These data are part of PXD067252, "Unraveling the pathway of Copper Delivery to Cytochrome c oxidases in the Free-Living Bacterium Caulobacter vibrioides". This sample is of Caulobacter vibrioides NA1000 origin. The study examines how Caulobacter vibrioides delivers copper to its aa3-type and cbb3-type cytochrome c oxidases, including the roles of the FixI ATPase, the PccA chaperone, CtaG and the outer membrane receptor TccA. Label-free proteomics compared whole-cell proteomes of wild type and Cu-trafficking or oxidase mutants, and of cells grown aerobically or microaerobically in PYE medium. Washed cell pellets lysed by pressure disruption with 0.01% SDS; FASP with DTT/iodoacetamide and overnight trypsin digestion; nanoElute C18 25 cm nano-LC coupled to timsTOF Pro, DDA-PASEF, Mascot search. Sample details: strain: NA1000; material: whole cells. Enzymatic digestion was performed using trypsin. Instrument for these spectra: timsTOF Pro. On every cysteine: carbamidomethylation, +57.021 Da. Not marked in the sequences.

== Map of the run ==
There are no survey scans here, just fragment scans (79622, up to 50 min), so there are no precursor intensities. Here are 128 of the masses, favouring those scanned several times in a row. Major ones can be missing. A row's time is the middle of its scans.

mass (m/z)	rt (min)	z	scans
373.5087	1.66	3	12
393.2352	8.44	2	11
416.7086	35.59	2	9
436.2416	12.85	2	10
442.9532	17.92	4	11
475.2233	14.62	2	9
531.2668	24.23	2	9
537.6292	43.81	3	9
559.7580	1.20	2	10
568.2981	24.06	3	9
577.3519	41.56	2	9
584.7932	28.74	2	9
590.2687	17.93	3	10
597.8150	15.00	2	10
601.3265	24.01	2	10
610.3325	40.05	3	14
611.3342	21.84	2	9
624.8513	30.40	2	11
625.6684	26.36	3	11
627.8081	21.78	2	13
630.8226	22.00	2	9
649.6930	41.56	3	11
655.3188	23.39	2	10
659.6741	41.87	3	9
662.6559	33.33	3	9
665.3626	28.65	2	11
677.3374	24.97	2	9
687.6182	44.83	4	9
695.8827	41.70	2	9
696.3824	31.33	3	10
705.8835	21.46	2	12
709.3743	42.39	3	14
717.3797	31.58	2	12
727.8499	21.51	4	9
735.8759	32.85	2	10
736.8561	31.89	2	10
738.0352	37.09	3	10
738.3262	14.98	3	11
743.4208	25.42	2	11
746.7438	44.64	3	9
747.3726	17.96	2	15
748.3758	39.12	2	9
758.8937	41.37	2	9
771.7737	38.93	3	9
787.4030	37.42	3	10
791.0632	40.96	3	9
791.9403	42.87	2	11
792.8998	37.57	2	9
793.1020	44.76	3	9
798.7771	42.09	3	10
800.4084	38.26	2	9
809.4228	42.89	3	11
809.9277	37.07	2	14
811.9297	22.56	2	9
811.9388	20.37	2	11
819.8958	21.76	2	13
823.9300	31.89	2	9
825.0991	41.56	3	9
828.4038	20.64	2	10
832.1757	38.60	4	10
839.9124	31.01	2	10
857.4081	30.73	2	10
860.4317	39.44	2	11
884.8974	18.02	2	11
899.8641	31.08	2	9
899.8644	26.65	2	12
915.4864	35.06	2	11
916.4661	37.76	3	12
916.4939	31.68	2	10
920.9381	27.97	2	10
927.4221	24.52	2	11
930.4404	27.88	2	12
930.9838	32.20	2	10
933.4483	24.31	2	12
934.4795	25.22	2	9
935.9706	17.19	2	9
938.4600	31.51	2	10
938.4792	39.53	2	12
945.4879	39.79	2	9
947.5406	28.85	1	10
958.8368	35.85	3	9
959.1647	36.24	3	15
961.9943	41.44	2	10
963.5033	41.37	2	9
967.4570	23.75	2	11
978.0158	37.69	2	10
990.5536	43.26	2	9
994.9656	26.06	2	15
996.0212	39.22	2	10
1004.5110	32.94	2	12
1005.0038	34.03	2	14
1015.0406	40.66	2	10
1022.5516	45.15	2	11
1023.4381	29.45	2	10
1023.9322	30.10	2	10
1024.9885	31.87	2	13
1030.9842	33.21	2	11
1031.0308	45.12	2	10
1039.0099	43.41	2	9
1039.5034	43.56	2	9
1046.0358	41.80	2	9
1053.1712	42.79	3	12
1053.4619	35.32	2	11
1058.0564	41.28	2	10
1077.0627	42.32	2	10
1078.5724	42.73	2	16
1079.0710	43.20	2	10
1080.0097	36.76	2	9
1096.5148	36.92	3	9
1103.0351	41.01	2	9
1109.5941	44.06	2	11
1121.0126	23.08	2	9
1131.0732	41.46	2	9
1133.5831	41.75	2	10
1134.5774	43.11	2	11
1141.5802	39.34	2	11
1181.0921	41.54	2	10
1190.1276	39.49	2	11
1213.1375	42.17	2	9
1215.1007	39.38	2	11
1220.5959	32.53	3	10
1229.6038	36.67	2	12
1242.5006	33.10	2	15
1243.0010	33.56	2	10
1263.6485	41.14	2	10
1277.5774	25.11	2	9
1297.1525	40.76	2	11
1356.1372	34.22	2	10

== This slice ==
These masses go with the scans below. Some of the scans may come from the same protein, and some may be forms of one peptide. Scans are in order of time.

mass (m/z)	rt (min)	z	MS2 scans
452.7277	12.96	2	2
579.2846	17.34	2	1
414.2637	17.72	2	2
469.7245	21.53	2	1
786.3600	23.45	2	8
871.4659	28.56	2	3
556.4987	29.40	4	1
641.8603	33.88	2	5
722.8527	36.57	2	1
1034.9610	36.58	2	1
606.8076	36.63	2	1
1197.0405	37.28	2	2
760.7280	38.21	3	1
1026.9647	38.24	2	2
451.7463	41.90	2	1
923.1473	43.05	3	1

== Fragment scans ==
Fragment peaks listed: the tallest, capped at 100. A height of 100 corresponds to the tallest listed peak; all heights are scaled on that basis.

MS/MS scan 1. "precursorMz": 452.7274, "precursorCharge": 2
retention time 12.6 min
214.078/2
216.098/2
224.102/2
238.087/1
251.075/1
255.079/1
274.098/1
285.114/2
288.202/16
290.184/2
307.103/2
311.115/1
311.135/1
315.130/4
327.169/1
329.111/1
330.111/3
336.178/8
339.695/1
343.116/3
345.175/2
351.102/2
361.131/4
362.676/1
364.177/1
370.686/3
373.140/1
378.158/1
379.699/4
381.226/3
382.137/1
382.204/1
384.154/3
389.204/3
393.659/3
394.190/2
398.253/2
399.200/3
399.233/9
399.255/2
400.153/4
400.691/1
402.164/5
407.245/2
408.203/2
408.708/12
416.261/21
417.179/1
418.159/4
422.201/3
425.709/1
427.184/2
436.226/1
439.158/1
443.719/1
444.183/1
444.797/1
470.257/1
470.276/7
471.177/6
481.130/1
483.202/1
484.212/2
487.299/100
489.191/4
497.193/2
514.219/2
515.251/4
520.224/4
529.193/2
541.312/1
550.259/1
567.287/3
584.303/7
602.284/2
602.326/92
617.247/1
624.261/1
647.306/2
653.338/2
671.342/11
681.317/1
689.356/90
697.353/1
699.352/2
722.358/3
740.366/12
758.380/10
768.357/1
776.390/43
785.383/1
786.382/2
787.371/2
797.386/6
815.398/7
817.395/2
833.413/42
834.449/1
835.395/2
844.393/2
Proposed peptide: AGSSDAQIR
Probability correct: 99%
Assigned peaks:
| m/z | ion |
|---|---|
| 288.202 | y2 |
| 416.261 | y3 |
| 487.299 | y4 |
| 602.326 | y5 |
| 689.356 | y6 |
| 776.390 | y7 |
| 833.413 | y8 |
| 216.098 | b3 |
| 418.159 | b5 |
| 489.191 | b6 |
| 617.247 | b7 |
| 398.253 | y3-H2O |
| 399.233 | y3-NH3 |
| 470.276 | y4-NH3 |
| 671.342 | y6-H2O |
| 336.178 | y6-H2O^2 |
| 758.380 | y7-H2O |
| 815.398 | y8-H2O |
| 408.203 | y8-H2O^2 |
| 471.177 | b6-H2O |
| 443.719 | precursor-H2O^2 |
| 315.130 | internal-DAQ |
| 402.164 | internal-SDAQ |

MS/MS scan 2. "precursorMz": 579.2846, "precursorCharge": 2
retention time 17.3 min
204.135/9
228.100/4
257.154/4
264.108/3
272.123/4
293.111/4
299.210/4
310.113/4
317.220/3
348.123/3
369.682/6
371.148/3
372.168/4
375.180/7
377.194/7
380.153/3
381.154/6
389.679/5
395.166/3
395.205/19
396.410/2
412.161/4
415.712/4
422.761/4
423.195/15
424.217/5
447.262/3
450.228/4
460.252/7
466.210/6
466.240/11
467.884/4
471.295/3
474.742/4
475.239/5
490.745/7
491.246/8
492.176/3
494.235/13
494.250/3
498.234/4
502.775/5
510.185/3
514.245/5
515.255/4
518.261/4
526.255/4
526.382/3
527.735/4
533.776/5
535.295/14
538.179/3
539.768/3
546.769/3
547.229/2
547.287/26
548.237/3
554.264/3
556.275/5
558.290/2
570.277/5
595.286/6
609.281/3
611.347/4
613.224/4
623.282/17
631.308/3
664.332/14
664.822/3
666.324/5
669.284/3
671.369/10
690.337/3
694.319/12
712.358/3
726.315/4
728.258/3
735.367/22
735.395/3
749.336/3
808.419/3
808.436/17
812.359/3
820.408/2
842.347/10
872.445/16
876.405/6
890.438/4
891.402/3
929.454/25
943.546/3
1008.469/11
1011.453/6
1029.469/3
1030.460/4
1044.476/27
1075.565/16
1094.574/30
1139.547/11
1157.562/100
Proposed peptide: LDGHAEAM(ox)LGK
Probability correct: 99%
Assigned peaks:
| m/z | ion |
|---|---|
| 204.135 | y2 |
| 317.220 | y3 |
| 535.295 | y5 |
| 664.332 | y6 |
| 735.367 | y7 |
| 872.445 | y8 |
| 929.454 | y9 |
| 1044.476 | y10 |
| 423.195 | b4 |
| 494.235 | b5 |
| 623.282 | b6 |
| 694.319 | b7 |
| 1011.453 | b10 |
| 299.210 | y3-H2O |
| 471.295 | y5-CH4SO |
| 518.261 | y5-NH3 |
| 808.436 | y8-CH4SO |
| 890.438 | b9-CH4SO |
| 395.205 | a4 |
| 466.240 | a5 |
| 595.286 | a6 |
| 666.324 | a7 |
| 547.287 | precursor-CH4SO^2 |
| 570.277 | precursor-H2O^2 |
| 1157.562 | precursor |
| 272.123 | internal-AEA |
| 310.113 | internal-DGH |
| 348.123 | internal-EAM(ox) |
| 381.154 | internal-DGHA |
| 395.166 | internal-GHAE |

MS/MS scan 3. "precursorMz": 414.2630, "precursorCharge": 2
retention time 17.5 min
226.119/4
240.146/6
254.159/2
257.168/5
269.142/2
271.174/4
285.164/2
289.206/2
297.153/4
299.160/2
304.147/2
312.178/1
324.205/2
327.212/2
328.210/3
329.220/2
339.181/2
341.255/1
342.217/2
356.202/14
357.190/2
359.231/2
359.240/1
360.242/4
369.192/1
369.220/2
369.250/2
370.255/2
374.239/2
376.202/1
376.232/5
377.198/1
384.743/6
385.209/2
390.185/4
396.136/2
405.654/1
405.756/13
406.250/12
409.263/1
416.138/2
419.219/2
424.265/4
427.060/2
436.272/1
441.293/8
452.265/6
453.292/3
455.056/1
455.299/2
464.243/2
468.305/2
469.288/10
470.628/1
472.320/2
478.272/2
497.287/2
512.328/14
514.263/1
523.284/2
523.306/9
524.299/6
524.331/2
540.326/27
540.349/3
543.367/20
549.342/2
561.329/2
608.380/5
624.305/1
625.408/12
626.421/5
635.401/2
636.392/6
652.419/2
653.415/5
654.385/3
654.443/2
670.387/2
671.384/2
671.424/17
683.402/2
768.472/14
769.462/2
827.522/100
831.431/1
Proposed peptide: RQAIALR
Probability correct: 99%
Assigned peaks:
| m/z | ion |
|---|---|
| 359.240 | y3 |
| 472.320 | y4 |
| 543.367 | y5 |
| 671.424 | y6 |
| 285.164 | b2 |
| 356.202 | b3 |
| 469.288 | b4 |
| 540.326 | b5 |
| 653.415 | b6 |
| 327.212 | b6^2 |
| 271.174 | y2-NH3 |
| 342.217 | y3-NH3 |
| 455.299 | y4-NH3 |
| 654.385 | y6-NH3 |
| 339.181 | b3-NH3 |
| 452.265 | b4-NH3 |
| 523.306 | b5-NH3 |
| 635.401 | b6-H2O |
| 636.392 | b6-NH3 |
| 257.168 | a2 |
| 328.210 | a3 |
| 441.293 | a4 |
| 512.328 | a5 |
| 405.756 | precursor-NH3^2 |
| 827.522 | precursor |
| 369.250 | internal-AIAL |

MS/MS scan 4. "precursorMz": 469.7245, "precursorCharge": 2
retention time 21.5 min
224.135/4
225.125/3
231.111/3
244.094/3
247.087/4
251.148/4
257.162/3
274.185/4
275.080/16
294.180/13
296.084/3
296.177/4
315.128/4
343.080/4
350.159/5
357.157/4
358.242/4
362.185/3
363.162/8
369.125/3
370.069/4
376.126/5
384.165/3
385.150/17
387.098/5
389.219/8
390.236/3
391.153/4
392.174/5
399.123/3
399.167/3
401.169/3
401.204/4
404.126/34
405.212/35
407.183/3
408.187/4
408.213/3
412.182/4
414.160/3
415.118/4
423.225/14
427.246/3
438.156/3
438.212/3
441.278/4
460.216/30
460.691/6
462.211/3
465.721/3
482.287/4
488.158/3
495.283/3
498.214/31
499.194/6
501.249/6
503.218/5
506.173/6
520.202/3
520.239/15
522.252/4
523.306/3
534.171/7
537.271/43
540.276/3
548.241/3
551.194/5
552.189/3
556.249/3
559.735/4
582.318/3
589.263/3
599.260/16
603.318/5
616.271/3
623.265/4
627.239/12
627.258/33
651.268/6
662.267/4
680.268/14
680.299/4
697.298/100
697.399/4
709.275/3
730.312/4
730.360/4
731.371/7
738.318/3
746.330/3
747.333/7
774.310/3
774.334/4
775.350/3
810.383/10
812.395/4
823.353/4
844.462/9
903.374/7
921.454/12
Proposed peptide: QLCNEFK
Probability correct: 99%
Assigned peaks:
| m/z | ion |
|---|---|
| 294.180 | y2 |
| 423.225 | y3 |
| 537.271 | y4 |
| 697.298 | y5 |
| 810.383 | y6 |
| 405.212 | y3-H2O |
| 520.239 | y4-NH3 |
| 680.268 | y5-NH3 |
| 224.135 | b2-H2O |
| 225.125 | b2-NH3 |
| 384.165 | b3-H2O |
| 385.150 | b3-NH3 |
| 498.214 | b4-H2O |
| 499.194 | b4-NH3 |
| 627.258 | b5-H2O |
| 774.334 | b6-H2O |
| 244.094 | internal-NE |
| 247.087 | internal-CN-CO |
| 275.080 | internal-CN |
| 404.126 | internal-CNE |
| 551.194 | internal-CNEF |

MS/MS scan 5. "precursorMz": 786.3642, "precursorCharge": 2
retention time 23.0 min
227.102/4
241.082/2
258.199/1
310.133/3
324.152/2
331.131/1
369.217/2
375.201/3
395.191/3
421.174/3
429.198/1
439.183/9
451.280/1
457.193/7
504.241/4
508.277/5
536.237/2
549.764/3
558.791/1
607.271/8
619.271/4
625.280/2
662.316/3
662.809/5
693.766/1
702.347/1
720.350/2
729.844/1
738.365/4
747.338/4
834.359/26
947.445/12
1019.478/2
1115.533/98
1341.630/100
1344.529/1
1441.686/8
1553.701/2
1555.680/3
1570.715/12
Proposed peptide: ETPEPALSQDEEAR
Probability correct: 99%
Assigned peaks:
| m/z | ion |
|---|---|
| 375.201 | y3 |
| 504.241 | y4 |
| 619.271 | y5 |
| 834.359 | y7 |
| 947.445 | y8 |
| 1115.533 | y10 |
| 1341.630 | y12 |
| 457.193 | b4 |
| 625.280 | b6 |
| 738.365 | b7 |
| 549.764 | y10-NH3^2 |
| 662.316 | y12-H2O^2 |
| 662.809 | y12-NH3^2 |
| 439.183 | b4-H2O |
| 536.237 | b5-H2O |
| 607.271 | b6-H2O |
| 720.350 | b7-H2O |
| 429.198 | a4 |
| 227.102 | internal-PE |
| 369.217 | internal-PALS |
| 395.191 | internal-PEPA |
| 508.277 | internal-PEPAL |

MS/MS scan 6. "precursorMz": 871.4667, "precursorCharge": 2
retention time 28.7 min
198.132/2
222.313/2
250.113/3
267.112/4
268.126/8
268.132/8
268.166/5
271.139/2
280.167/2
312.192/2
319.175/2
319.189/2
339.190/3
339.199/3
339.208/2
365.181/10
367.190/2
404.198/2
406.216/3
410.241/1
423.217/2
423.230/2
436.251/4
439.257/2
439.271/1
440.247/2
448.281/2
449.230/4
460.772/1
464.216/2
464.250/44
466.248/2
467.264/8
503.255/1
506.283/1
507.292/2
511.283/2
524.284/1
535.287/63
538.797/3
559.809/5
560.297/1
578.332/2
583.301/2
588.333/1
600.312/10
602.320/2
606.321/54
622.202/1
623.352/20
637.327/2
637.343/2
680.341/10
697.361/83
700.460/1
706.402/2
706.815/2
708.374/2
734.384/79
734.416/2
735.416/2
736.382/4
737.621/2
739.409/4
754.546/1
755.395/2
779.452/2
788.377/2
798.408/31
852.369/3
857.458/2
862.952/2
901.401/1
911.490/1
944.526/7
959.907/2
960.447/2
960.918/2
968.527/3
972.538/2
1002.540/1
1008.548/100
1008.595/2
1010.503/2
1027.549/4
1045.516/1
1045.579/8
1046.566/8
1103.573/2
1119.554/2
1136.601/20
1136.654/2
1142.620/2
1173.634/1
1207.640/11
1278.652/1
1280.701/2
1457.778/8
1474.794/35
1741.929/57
Proposed peptide: no peptide assigned

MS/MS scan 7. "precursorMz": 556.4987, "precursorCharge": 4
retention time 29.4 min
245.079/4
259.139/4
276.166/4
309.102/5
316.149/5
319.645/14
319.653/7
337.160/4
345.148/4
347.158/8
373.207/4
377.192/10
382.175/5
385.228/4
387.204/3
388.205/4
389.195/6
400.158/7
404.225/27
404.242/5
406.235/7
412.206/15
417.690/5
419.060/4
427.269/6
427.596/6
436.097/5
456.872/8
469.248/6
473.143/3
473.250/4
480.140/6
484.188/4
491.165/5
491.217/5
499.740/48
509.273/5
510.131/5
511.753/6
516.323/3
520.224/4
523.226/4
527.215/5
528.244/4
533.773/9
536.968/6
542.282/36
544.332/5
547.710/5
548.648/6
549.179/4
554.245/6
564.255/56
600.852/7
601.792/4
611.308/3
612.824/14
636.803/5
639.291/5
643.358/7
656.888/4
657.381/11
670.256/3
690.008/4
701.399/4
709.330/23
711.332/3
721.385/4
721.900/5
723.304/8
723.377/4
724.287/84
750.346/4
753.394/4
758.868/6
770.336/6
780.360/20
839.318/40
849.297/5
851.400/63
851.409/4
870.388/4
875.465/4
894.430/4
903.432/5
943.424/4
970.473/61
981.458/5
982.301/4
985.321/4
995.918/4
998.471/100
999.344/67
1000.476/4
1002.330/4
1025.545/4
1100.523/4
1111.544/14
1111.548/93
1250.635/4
Proposed peptide: KEADGHAAAFLICDCCGATR
Probability correct: 99%
Assigned peaks:
| m/z | ion |
|---|---|
| 276.166 | y2 |
| 404.225 | y4 |
| 564.255 | y5 |
| 724.287 | y6 |
| 839.318 | y7 |
| 999.344 | y8 |
| 319.645 | b6^2 |
| 709.330 | b7 |
| 780.360 | b8 |
| 851.400 | b9 |
| 998.471 | b10 |
| 499.740 | b10^2 |
| 1111.548 | b11 |
| 612.824 | b12^2 |
| 750.346 | b14^2 |
| 259.139 | y2-NH3 |
| 387.204 | y4-NH3 |
| 982.301 | y8-NH3 |
| 491.165 | y8-H2O^2 |
| 547.710 | y9-H2O^2 |
| 382.175 | b8-NH3^2 |
| 417.690 | b9-NH3^2 |
| 981.458 | b10-NH3 |
| 491.217 | b10-NH3^2 |
| 970.473 | a10 |
| 337.160 | internal-GHAA |
| 436.097 | internal-CDC |
| 549.179 | internal-ICDC |

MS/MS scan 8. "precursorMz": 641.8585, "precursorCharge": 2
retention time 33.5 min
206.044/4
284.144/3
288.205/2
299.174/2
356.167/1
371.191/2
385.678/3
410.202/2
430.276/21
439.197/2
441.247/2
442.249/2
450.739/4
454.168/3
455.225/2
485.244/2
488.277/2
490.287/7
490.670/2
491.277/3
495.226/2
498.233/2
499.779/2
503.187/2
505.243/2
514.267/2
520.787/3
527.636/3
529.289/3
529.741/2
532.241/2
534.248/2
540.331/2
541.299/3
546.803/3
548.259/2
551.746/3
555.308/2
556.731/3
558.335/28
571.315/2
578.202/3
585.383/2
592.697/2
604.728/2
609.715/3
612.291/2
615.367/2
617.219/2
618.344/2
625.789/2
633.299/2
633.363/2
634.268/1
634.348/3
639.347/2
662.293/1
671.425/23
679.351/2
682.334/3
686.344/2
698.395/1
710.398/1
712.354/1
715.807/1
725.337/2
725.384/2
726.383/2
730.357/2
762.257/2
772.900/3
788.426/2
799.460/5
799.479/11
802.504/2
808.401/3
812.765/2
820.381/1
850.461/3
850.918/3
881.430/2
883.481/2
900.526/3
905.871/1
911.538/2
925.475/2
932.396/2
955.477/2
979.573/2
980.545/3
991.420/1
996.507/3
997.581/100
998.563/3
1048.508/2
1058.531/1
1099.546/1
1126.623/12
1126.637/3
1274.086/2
Proposed peptide: GVEPTQIQAALR
Probability correct: 99%
Assigned peaks:
| m/z | ion |
|---|---|
| 288.205 | y2 |
| 430.276 | y4 |
| 558.335 | y5 |
| 671.425 | y6 |
| 799.479 | y7 |
| 900.526 | y8 |
| 997.581 | y9 |
| 1126.623 | y10 |
| 612.291 | b6 |
| 725.384 | b7 |
| 442.249 | y8-NH3^2 |
| 979.573 | y9-H2O |
| 980.545 | y9-NH3 |
| 490.287 | y9-H2O^2 |
| 555.308 | y10-NH3^2 |
| 441.247 | internal-QIQA |
| 639.347 | internal-PTQIQA |

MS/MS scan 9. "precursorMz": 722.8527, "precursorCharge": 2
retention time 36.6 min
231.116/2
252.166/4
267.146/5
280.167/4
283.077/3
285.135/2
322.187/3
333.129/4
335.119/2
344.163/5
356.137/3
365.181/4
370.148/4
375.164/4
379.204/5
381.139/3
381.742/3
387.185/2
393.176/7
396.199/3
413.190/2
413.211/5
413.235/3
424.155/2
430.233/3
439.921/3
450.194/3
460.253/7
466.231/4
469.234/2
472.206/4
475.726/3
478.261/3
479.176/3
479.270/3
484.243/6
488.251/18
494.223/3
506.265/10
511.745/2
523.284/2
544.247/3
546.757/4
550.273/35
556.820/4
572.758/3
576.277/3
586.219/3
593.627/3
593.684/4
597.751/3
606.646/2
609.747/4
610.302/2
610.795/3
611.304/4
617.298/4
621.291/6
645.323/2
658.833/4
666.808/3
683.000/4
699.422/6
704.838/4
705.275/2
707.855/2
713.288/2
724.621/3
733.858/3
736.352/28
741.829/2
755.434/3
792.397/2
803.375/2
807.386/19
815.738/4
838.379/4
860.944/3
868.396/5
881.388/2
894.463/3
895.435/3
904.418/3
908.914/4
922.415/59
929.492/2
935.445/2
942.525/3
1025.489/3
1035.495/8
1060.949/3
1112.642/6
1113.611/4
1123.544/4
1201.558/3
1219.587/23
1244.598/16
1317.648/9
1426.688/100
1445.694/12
Proposed peptide: QPPSIDAWGGGGFR
Probability correct: 99%
Assigned peaks:
| m/z | ion |
|---|---|
| 322.187 | y2 |
| 379.204 | y3 |
| 550.273 | y6 |
| 736.352 | y7 |
| 807.386 | y8 |
| 922.415 | y9 |
| 1035.495 | y10 |
| 1219.587 | y12 |
| 610.302 | y12^2 |
| 658.833 | y13^2 |
| 523.284 | b5 |
| 895.435 | b8 |
| 904.418 | y9-H2O |
| 1201.558 | y12-H2O |
| 393.176 | b4-NH3 |
| 506.265 | b5-NH3 |
| 621.291 | b6-NH3 |
| 387.185 | internal-SIDA |
| 484.243 | internal-PSIDA |

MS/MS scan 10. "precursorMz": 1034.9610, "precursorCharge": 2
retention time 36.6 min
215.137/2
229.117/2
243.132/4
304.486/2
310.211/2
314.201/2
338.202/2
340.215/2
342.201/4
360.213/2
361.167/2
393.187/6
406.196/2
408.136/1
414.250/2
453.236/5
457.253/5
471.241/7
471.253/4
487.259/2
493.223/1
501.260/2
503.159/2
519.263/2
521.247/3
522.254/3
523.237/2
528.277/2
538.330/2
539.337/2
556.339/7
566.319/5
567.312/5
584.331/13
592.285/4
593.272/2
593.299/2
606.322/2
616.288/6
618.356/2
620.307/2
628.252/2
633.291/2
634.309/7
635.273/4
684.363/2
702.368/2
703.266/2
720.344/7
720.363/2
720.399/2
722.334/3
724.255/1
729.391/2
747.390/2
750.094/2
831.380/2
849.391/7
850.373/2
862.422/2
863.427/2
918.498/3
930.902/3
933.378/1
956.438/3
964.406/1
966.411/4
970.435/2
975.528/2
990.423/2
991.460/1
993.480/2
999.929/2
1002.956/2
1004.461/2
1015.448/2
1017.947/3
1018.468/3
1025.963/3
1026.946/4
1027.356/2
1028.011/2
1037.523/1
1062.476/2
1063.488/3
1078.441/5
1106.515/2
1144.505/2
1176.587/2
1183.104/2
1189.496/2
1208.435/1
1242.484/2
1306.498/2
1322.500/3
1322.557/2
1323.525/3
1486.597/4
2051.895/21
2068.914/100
Proposed peptide: ELLDLYDENDEGAAQM(ox)AR
Probability correct: 99%
Assigned peaks:
| m/z | ion |
|---|---|
| 393.187 | y3 |
| 521.247 | y4 |
| 592.285 | y5 |
| 720.344 | y7 |
| 849.391 | y8 |
| 964.406 | y9 |
| 1078.441 | y10 |
| 970.435 | y17^2 |
| 243.132 | b2 |
| 471.241 | b4 |
| 584.331 | b5 |
| 747.390 | b6 |
| 862.422 | b7 |
| 991.460 | b8 |
| 457.253 | y4-CH4SO |
| 831.380 | y8-H2O |
| 1189.496 | y11-H2O |
| 338.202 | b3-H2O |
| 453.236 | b4-H2O |
| 566.319 | b5-H2O |
| 729.391 | b6-H2O |
| 215.137 | a2 |
| 1002.956 | precursor-CH4SO^2 |
| 1025.963 | precursor-H2O^2 |
| 2068.914 | precursor |
| 342.201 | internal-LLD |
| 408.136 | internal-YDE |
| 863.427 | b7+i |

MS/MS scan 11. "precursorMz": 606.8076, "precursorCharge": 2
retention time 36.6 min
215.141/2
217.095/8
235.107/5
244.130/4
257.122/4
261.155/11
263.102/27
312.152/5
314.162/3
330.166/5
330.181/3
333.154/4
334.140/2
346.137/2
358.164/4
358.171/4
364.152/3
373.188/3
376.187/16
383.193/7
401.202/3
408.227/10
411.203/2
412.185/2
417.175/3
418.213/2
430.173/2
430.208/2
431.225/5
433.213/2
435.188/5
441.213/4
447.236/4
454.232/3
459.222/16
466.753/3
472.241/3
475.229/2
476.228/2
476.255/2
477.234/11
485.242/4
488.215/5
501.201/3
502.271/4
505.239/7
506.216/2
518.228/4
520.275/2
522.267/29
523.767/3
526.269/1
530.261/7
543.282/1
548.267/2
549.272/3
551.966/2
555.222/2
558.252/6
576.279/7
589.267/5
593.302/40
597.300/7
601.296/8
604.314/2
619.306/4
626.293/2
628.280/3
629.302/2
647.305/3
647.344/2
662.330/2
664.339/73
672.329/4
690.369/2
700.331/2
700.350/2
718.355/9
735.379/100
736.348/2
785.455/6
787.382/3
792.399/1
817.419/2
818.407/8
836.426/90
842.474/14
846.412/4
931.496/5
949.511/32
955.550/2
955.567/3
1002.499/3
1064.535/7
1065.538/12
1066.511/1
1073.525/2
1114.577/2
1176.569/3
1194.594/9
Proposed peptide: no peptide assigned
Seems to contain ions of: FDLTAAANFNK, 2+, precursor 606.31. Ions: y2 261.155, b2 263.102, b3 376.187, y3 408.227, b4 477.234, y4 522.267, y5 593.302, b6 619.306, y6 664.339, y7 735.379, y8 836.426, y9 949.511, y10 1064.535

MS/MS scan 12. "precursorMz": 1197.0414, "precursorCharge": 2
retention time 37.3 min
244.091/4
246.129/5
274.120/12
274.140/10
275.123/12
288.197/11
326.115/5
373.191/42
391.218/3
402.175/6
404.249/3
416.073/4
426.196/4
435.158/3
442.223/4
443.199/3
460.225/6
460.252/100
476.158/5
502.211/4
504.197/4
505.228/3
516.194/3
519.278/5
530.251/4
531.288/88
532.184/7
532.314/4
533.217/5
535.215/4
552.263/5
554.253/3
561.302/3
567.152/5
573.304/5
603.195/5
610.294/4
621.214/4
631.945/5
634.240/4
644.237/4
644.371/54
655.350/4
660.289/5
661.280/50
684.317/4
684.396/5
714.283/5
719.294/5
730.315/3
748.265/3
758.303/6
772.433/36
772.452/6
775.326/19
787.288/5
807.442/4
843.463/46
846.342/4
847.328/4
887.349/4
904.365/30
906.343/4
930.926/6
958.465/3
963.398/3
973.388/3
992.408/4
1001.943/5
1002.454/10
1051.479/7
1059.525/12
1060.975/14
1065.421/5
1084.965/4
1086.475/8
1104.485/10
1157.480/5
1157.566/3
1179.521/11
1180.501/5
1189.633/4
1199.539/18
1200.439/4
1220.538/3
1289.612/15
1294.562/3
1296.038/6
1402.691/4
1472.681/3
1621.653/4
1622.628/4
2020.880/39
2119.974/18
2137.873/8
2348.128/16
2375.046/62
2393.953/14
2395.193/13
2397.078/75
Proposed peptide: CLVCQNESIDDSEAQLAGDLR
Probability correct: 99%
Assigned peaks:
| m/z | ion |
|---|---|
| 460.252 | y4 |
| 531.288 | y5 |
| 644.371 | y6 |
| 772.433 | y7 |
| 843.463 | y8 |
| 1059.525 | y10 |
| 1289.612 | y12 |
| 1402.691 | y13 |
| 930.926 | y17^2 |
| 2020.880 | y18 |
| 2119.974 | y19 |
| 274.120 | b2 |
| 373.191 | b3 |
| 533.217 | b4 |
| 661.280 | b5 |
| 775.326 | b6 |
| 904.365 | b7 |
| 1104.485 | b9 |
| 1621.653 | b14 |
| 1157.566 | y11-NH3 |
| 1472.681 | y14-NH3 |
| 1001.943 | y18-H2O^2 |
| 1002.454 | y18-NH3^2 |
| 1051.479 | y19-H2O^2 |
| 758.303 | b6-NH3 |
| 887.349 | b7-NH3 |
| 973.388 | b8-H2O |
| 1086.475 | b9-H2O |
| 246.129 | a2 |
| 505.228 | a4 |
| 244.091 | internal-NE |
| 502.211 | internal-VCQN |
| 532.184 | internal-CQNE |

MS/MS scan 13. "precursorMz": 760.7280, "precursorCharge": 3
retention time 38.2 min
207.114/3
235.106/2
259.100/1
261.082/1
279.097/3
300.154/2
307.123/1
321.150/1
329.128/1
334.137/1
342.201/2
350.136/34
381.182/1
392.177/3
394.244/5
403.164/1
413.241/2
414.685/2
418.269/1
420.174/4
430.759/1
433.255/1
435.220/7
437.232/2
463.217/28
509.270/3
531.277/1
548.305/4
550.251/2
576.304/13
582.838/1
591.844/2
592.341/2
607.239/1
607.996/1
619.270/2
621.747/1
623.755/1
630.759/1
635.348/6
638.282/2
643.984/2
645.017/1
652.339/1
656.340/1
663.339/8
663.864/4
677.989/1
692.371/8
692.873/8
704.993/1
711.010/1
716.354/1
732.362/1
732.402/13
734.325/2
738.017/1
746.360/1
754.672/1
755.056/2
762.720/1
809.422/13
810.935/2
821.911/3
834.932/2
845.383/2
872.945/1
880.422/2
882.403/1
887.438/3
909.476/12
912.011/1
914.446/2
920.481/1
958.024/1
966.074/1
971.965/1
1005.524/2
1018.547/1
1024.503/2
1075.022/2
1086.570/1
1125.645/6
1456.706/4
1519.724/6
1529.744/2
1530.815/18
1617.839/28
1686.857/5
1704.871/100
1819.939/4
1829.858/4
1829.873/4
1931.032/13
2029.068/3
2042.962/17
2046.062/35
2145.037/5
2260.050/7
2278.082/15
Proposed peptide: AYDLISSFGGSGPPAKPPTVYR
Probability correct: 99%
Assigned peaks:
| m/z | ion |
|---|---|
| 635.348 | y5 |
| 732.402 | y6 |
| 430.759 | y7^2 |
| 1125.645 | y10 |
| 591.844 | y11^2 |
| 663.864 | y13^2 |
| 692.371 | y14^2 |
| 1530.815 | y15 |
| 1617.839 | y16 |
| 809.422 | y16^2 |
| 1704.871 | y17 |
| 909.476 | y18^2 |
| 1931.032 | y19 |
| 2046.062 | y20 |
| 235.106 | b2 |
| 350.136 | b3 |
| 463.217 | b4 |
| 576.304 | b5 |
| 663.339 | b6 |
| 321.150 | y2-NH3 |
| 582.838 | y11-H2O^2 |
| 1686.857 | y17-H2O |
| 2029.068 | y20-NH3 |
| 732.362 | b7-H2O |
| 207.114 | a2 |
| 435.220 | a4 |
| 548.305 | a5 |
| 755.056 | precursor-NH3^3 |
| 279.097 | internal-YD |
| 342.201 | internal-DLI |
| 394.244 | internal-PPAK |
| 592.341 | internal-PAKPPT |
| 692.873 | y14^2+i |

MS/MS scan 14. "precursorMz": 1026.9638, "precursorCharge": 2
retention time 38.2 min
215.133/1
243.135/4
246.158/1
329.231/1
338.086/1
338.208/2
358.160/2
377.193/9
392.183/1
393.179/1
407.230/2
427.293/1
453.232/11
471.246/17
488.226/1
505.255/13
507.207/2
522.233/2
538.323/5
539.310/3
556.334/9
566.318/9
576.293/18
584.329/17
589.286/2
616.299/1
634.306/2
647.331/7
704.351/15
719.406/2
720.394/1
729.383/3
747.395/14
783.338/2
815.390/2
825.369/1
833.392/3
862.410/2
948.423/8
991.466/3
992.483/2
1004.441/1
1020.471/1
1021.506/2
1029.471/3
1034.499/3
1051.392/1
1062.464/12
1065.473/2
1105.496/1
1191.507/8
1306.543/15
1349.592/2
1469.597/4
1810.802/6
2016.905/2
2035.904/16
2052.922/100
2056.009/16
Relative to scan 10, this peptide measures about 15.99 Da lighter. The peaks in common include that scan's b2, b4, b5, b6, b7 and b8. Moved by the same mass: that scan's y3 to 377.193, y4 to 505.255, y5 to 576.293, y7 to 704.351, y8 to 833.392.
Proposed peptide: ELLDLYDENDEGAAQMAR
Probability correct: 99%
Assigned peaks:
| m/z | ion |
|---|---|
| 246.158 | y2 |
| 377.193 | y3 |
| 505.255 | y4 |
| 576.293 | y5 |
| 647.331 | y6 |
| 704.351 | y7 |
| 833.392 | y8 |
| 948.423 | y9 |
| 1062.464 | y10 |
| 1191.507 | y11 |
| 1306.543 | y12 |
| 1469.597 | y13 |
| 1810.802 | y16 |
| 243.135 | b2 |
| 471.246 | b4 |
| 584.329 | b5 |
| 747.395 | b6 |
| 862.410 | b7 |
| 991.466 | b8 |
| 1105.496 | b9 |
| 1349.592 | b11 |
| 488.226 | y4-NH3 |
| 815.390 | y8-H2O |
| 783.338 | y14-NH3^2 |
| 338.208 | b3-H2O |
| 453.232 | b4-H2O |
| 566.318 | b5-H2O |
| 729.383 | b6-H2O |
| 556.334 | a5 |
| 2052.922 | precursor |
| 392.183 | internal-DLY |
| 507.207 | internal-DLYD |

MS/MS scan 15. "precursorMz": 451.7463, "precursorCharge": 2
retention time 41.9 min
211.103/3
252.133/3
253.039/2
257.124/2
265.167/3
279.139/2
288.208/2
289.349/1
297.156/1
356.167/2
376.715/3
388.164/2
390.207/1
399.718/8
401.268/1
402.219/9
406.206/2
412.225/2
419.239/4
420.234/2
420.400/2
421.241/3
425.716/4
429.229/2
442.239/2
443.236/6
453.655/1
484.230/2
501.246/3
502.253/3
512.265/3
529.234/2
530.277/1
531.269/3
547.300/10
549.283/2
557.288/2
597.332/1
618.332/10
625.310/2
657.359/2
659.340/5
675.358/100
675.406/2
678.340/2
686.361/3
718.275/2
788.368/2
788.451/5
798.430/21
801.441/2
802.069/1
Proposed peptide: unidentified

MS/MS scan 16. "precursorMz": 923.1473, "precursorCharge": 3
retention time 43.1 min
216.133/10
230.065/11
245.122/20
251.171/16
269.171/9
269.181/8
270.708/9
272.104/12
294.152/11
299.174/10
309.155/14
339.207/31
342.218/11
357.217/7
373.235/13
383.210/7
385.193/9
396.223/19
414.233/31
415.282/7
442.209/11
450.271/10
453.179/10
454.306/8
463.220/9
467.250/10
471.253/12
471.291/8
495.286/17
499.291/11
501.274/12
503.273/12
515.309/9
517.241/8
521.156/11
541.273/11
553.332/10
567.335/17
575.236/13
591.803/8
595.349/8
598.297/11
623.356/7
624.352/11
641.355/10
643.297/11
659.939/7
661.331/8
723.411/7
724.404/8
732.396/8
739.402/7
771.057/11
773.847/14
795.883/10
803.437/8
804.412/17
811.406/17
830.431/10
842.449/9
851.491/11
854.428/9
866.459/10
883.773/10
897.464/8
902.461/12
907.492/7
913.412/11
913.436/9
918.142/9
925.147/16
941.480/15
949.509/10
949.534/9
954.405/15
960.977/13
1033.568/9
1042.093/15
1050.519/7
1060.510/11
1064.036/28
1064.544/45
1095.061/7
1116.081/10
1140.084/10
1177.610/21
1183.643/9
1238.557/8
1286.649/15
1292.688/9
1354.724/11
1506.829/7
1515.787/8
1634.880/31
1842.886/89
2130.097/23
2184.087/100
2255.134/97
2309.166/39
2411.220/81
Proposed peptide: AATLGVAGPLEVVHGGDELDYIAVGSTR
Probability correct: 90%
Assigned peaks:
| m/z | ion |
|---|---|
| 866.459 | y8 |
| 1064.036 | y20^2 |
| 2184.087 | y21 |
| 2255.134 | y22 |
| 1177.610 | y23^2 |
| 2411.220 | y24 |
| 357.217 | b4 |
| 414.233 | b5 |
| 641.355 | b8 |
| 851.491 | b10 |
| 501.274 | y5-H2O |
| 339.207 | b4-H2O |
| 396.223 | b5-H2O |
| 495.286 | b6-H2O |
| 623.356 | b8-H2O |
| 1354.724 | b15-H2O |
| 1116.081 | b23-H2O^2 |
| 216.133 | a3 |
| 463.220 | internal-DYIA |
| 1064.544 | y20^2+i |

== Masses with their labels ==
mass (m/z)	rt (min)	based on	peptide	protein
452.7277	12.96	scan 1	AGSSDAQIR	Cytochrome c-type biogenesis protein (A0A0H3CAV2)
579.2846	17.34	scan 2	LDGHAEAM(ox)LGK	MerR-family transcriptional regulator (A0A0H3C4F7)
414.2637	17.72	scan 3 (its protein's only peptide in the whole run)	RQAIALR	Uncharacterized protein (A0A0H3CA47) (rests on one peptide)
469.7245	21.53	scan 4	QLCNEFK	MerR-family transcriptional regulator (A0A0H3C4F7)
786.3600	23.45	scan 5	ETPEPALSQDEEAR	Cytochrome c-type biogenesis protein (A0A0H3CAV2)
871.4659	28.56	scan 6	unknown	-
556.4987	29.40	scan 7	KEADGHAAAFLICDCCGATR	Zinc uptake regulation protein (A0A0H3C4D3)
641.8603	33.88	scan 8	GVEPTQIQAALR	ahpD
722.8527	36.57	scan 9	QPPSIDAWGGGGFR	Mth938-like membrane protein (A0A0H3C8W3)
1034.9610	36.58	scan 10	ELLDLYDENDEGAAQM(ox)AR	MerR-family transcriptional regulator (A0A0H3C4F7)
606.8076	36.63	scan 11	unknown	-
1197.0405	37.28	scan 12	CLVCQNESIDDSEAQLAGDLR	Cytochrome c-type biogenesis protein (A0A0H3CAV2)
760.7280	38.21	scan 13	AYDLISSFGGSGPPAKPPTVYR	Zinc uptake regulation protein (A0A0H3C4D3)
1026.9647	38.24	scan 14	ELLDLYDENDEGAAQMAR	MerR-family transcriptional regulator (A0A0H3C4F7)
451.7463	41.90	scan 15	unknown	-
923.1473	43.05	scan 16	AATLGVAGPLEVVHGGDELDYIAVGSTR	LysR-family transcriptional regulator (A0A0H3C6M6)

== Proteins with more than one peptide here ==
- Scans 1, 5 and 12: 3 peptides of Cytochrome c-type biogenesis protein (CCNA_02847, A0A0H3CAV2). These scans cover residues 45-65, 74-82 and 129-142 of its 150 residues.
- Scans 2, 4, 10 and 14: 3 peptides of MerR-family transcriptional regulator (CCNA_00079, A0A0H3C4F7). These scans cover residues 15-21, 73-90 and 149-159 of its 159 residues.
- Scans 7 and 13: 2 peptides of Zinc uptake regulation protein (CCNA_00362, A0A0H3C4D3). These scans cover residues 59-80 and 105-124 of its 161 residues.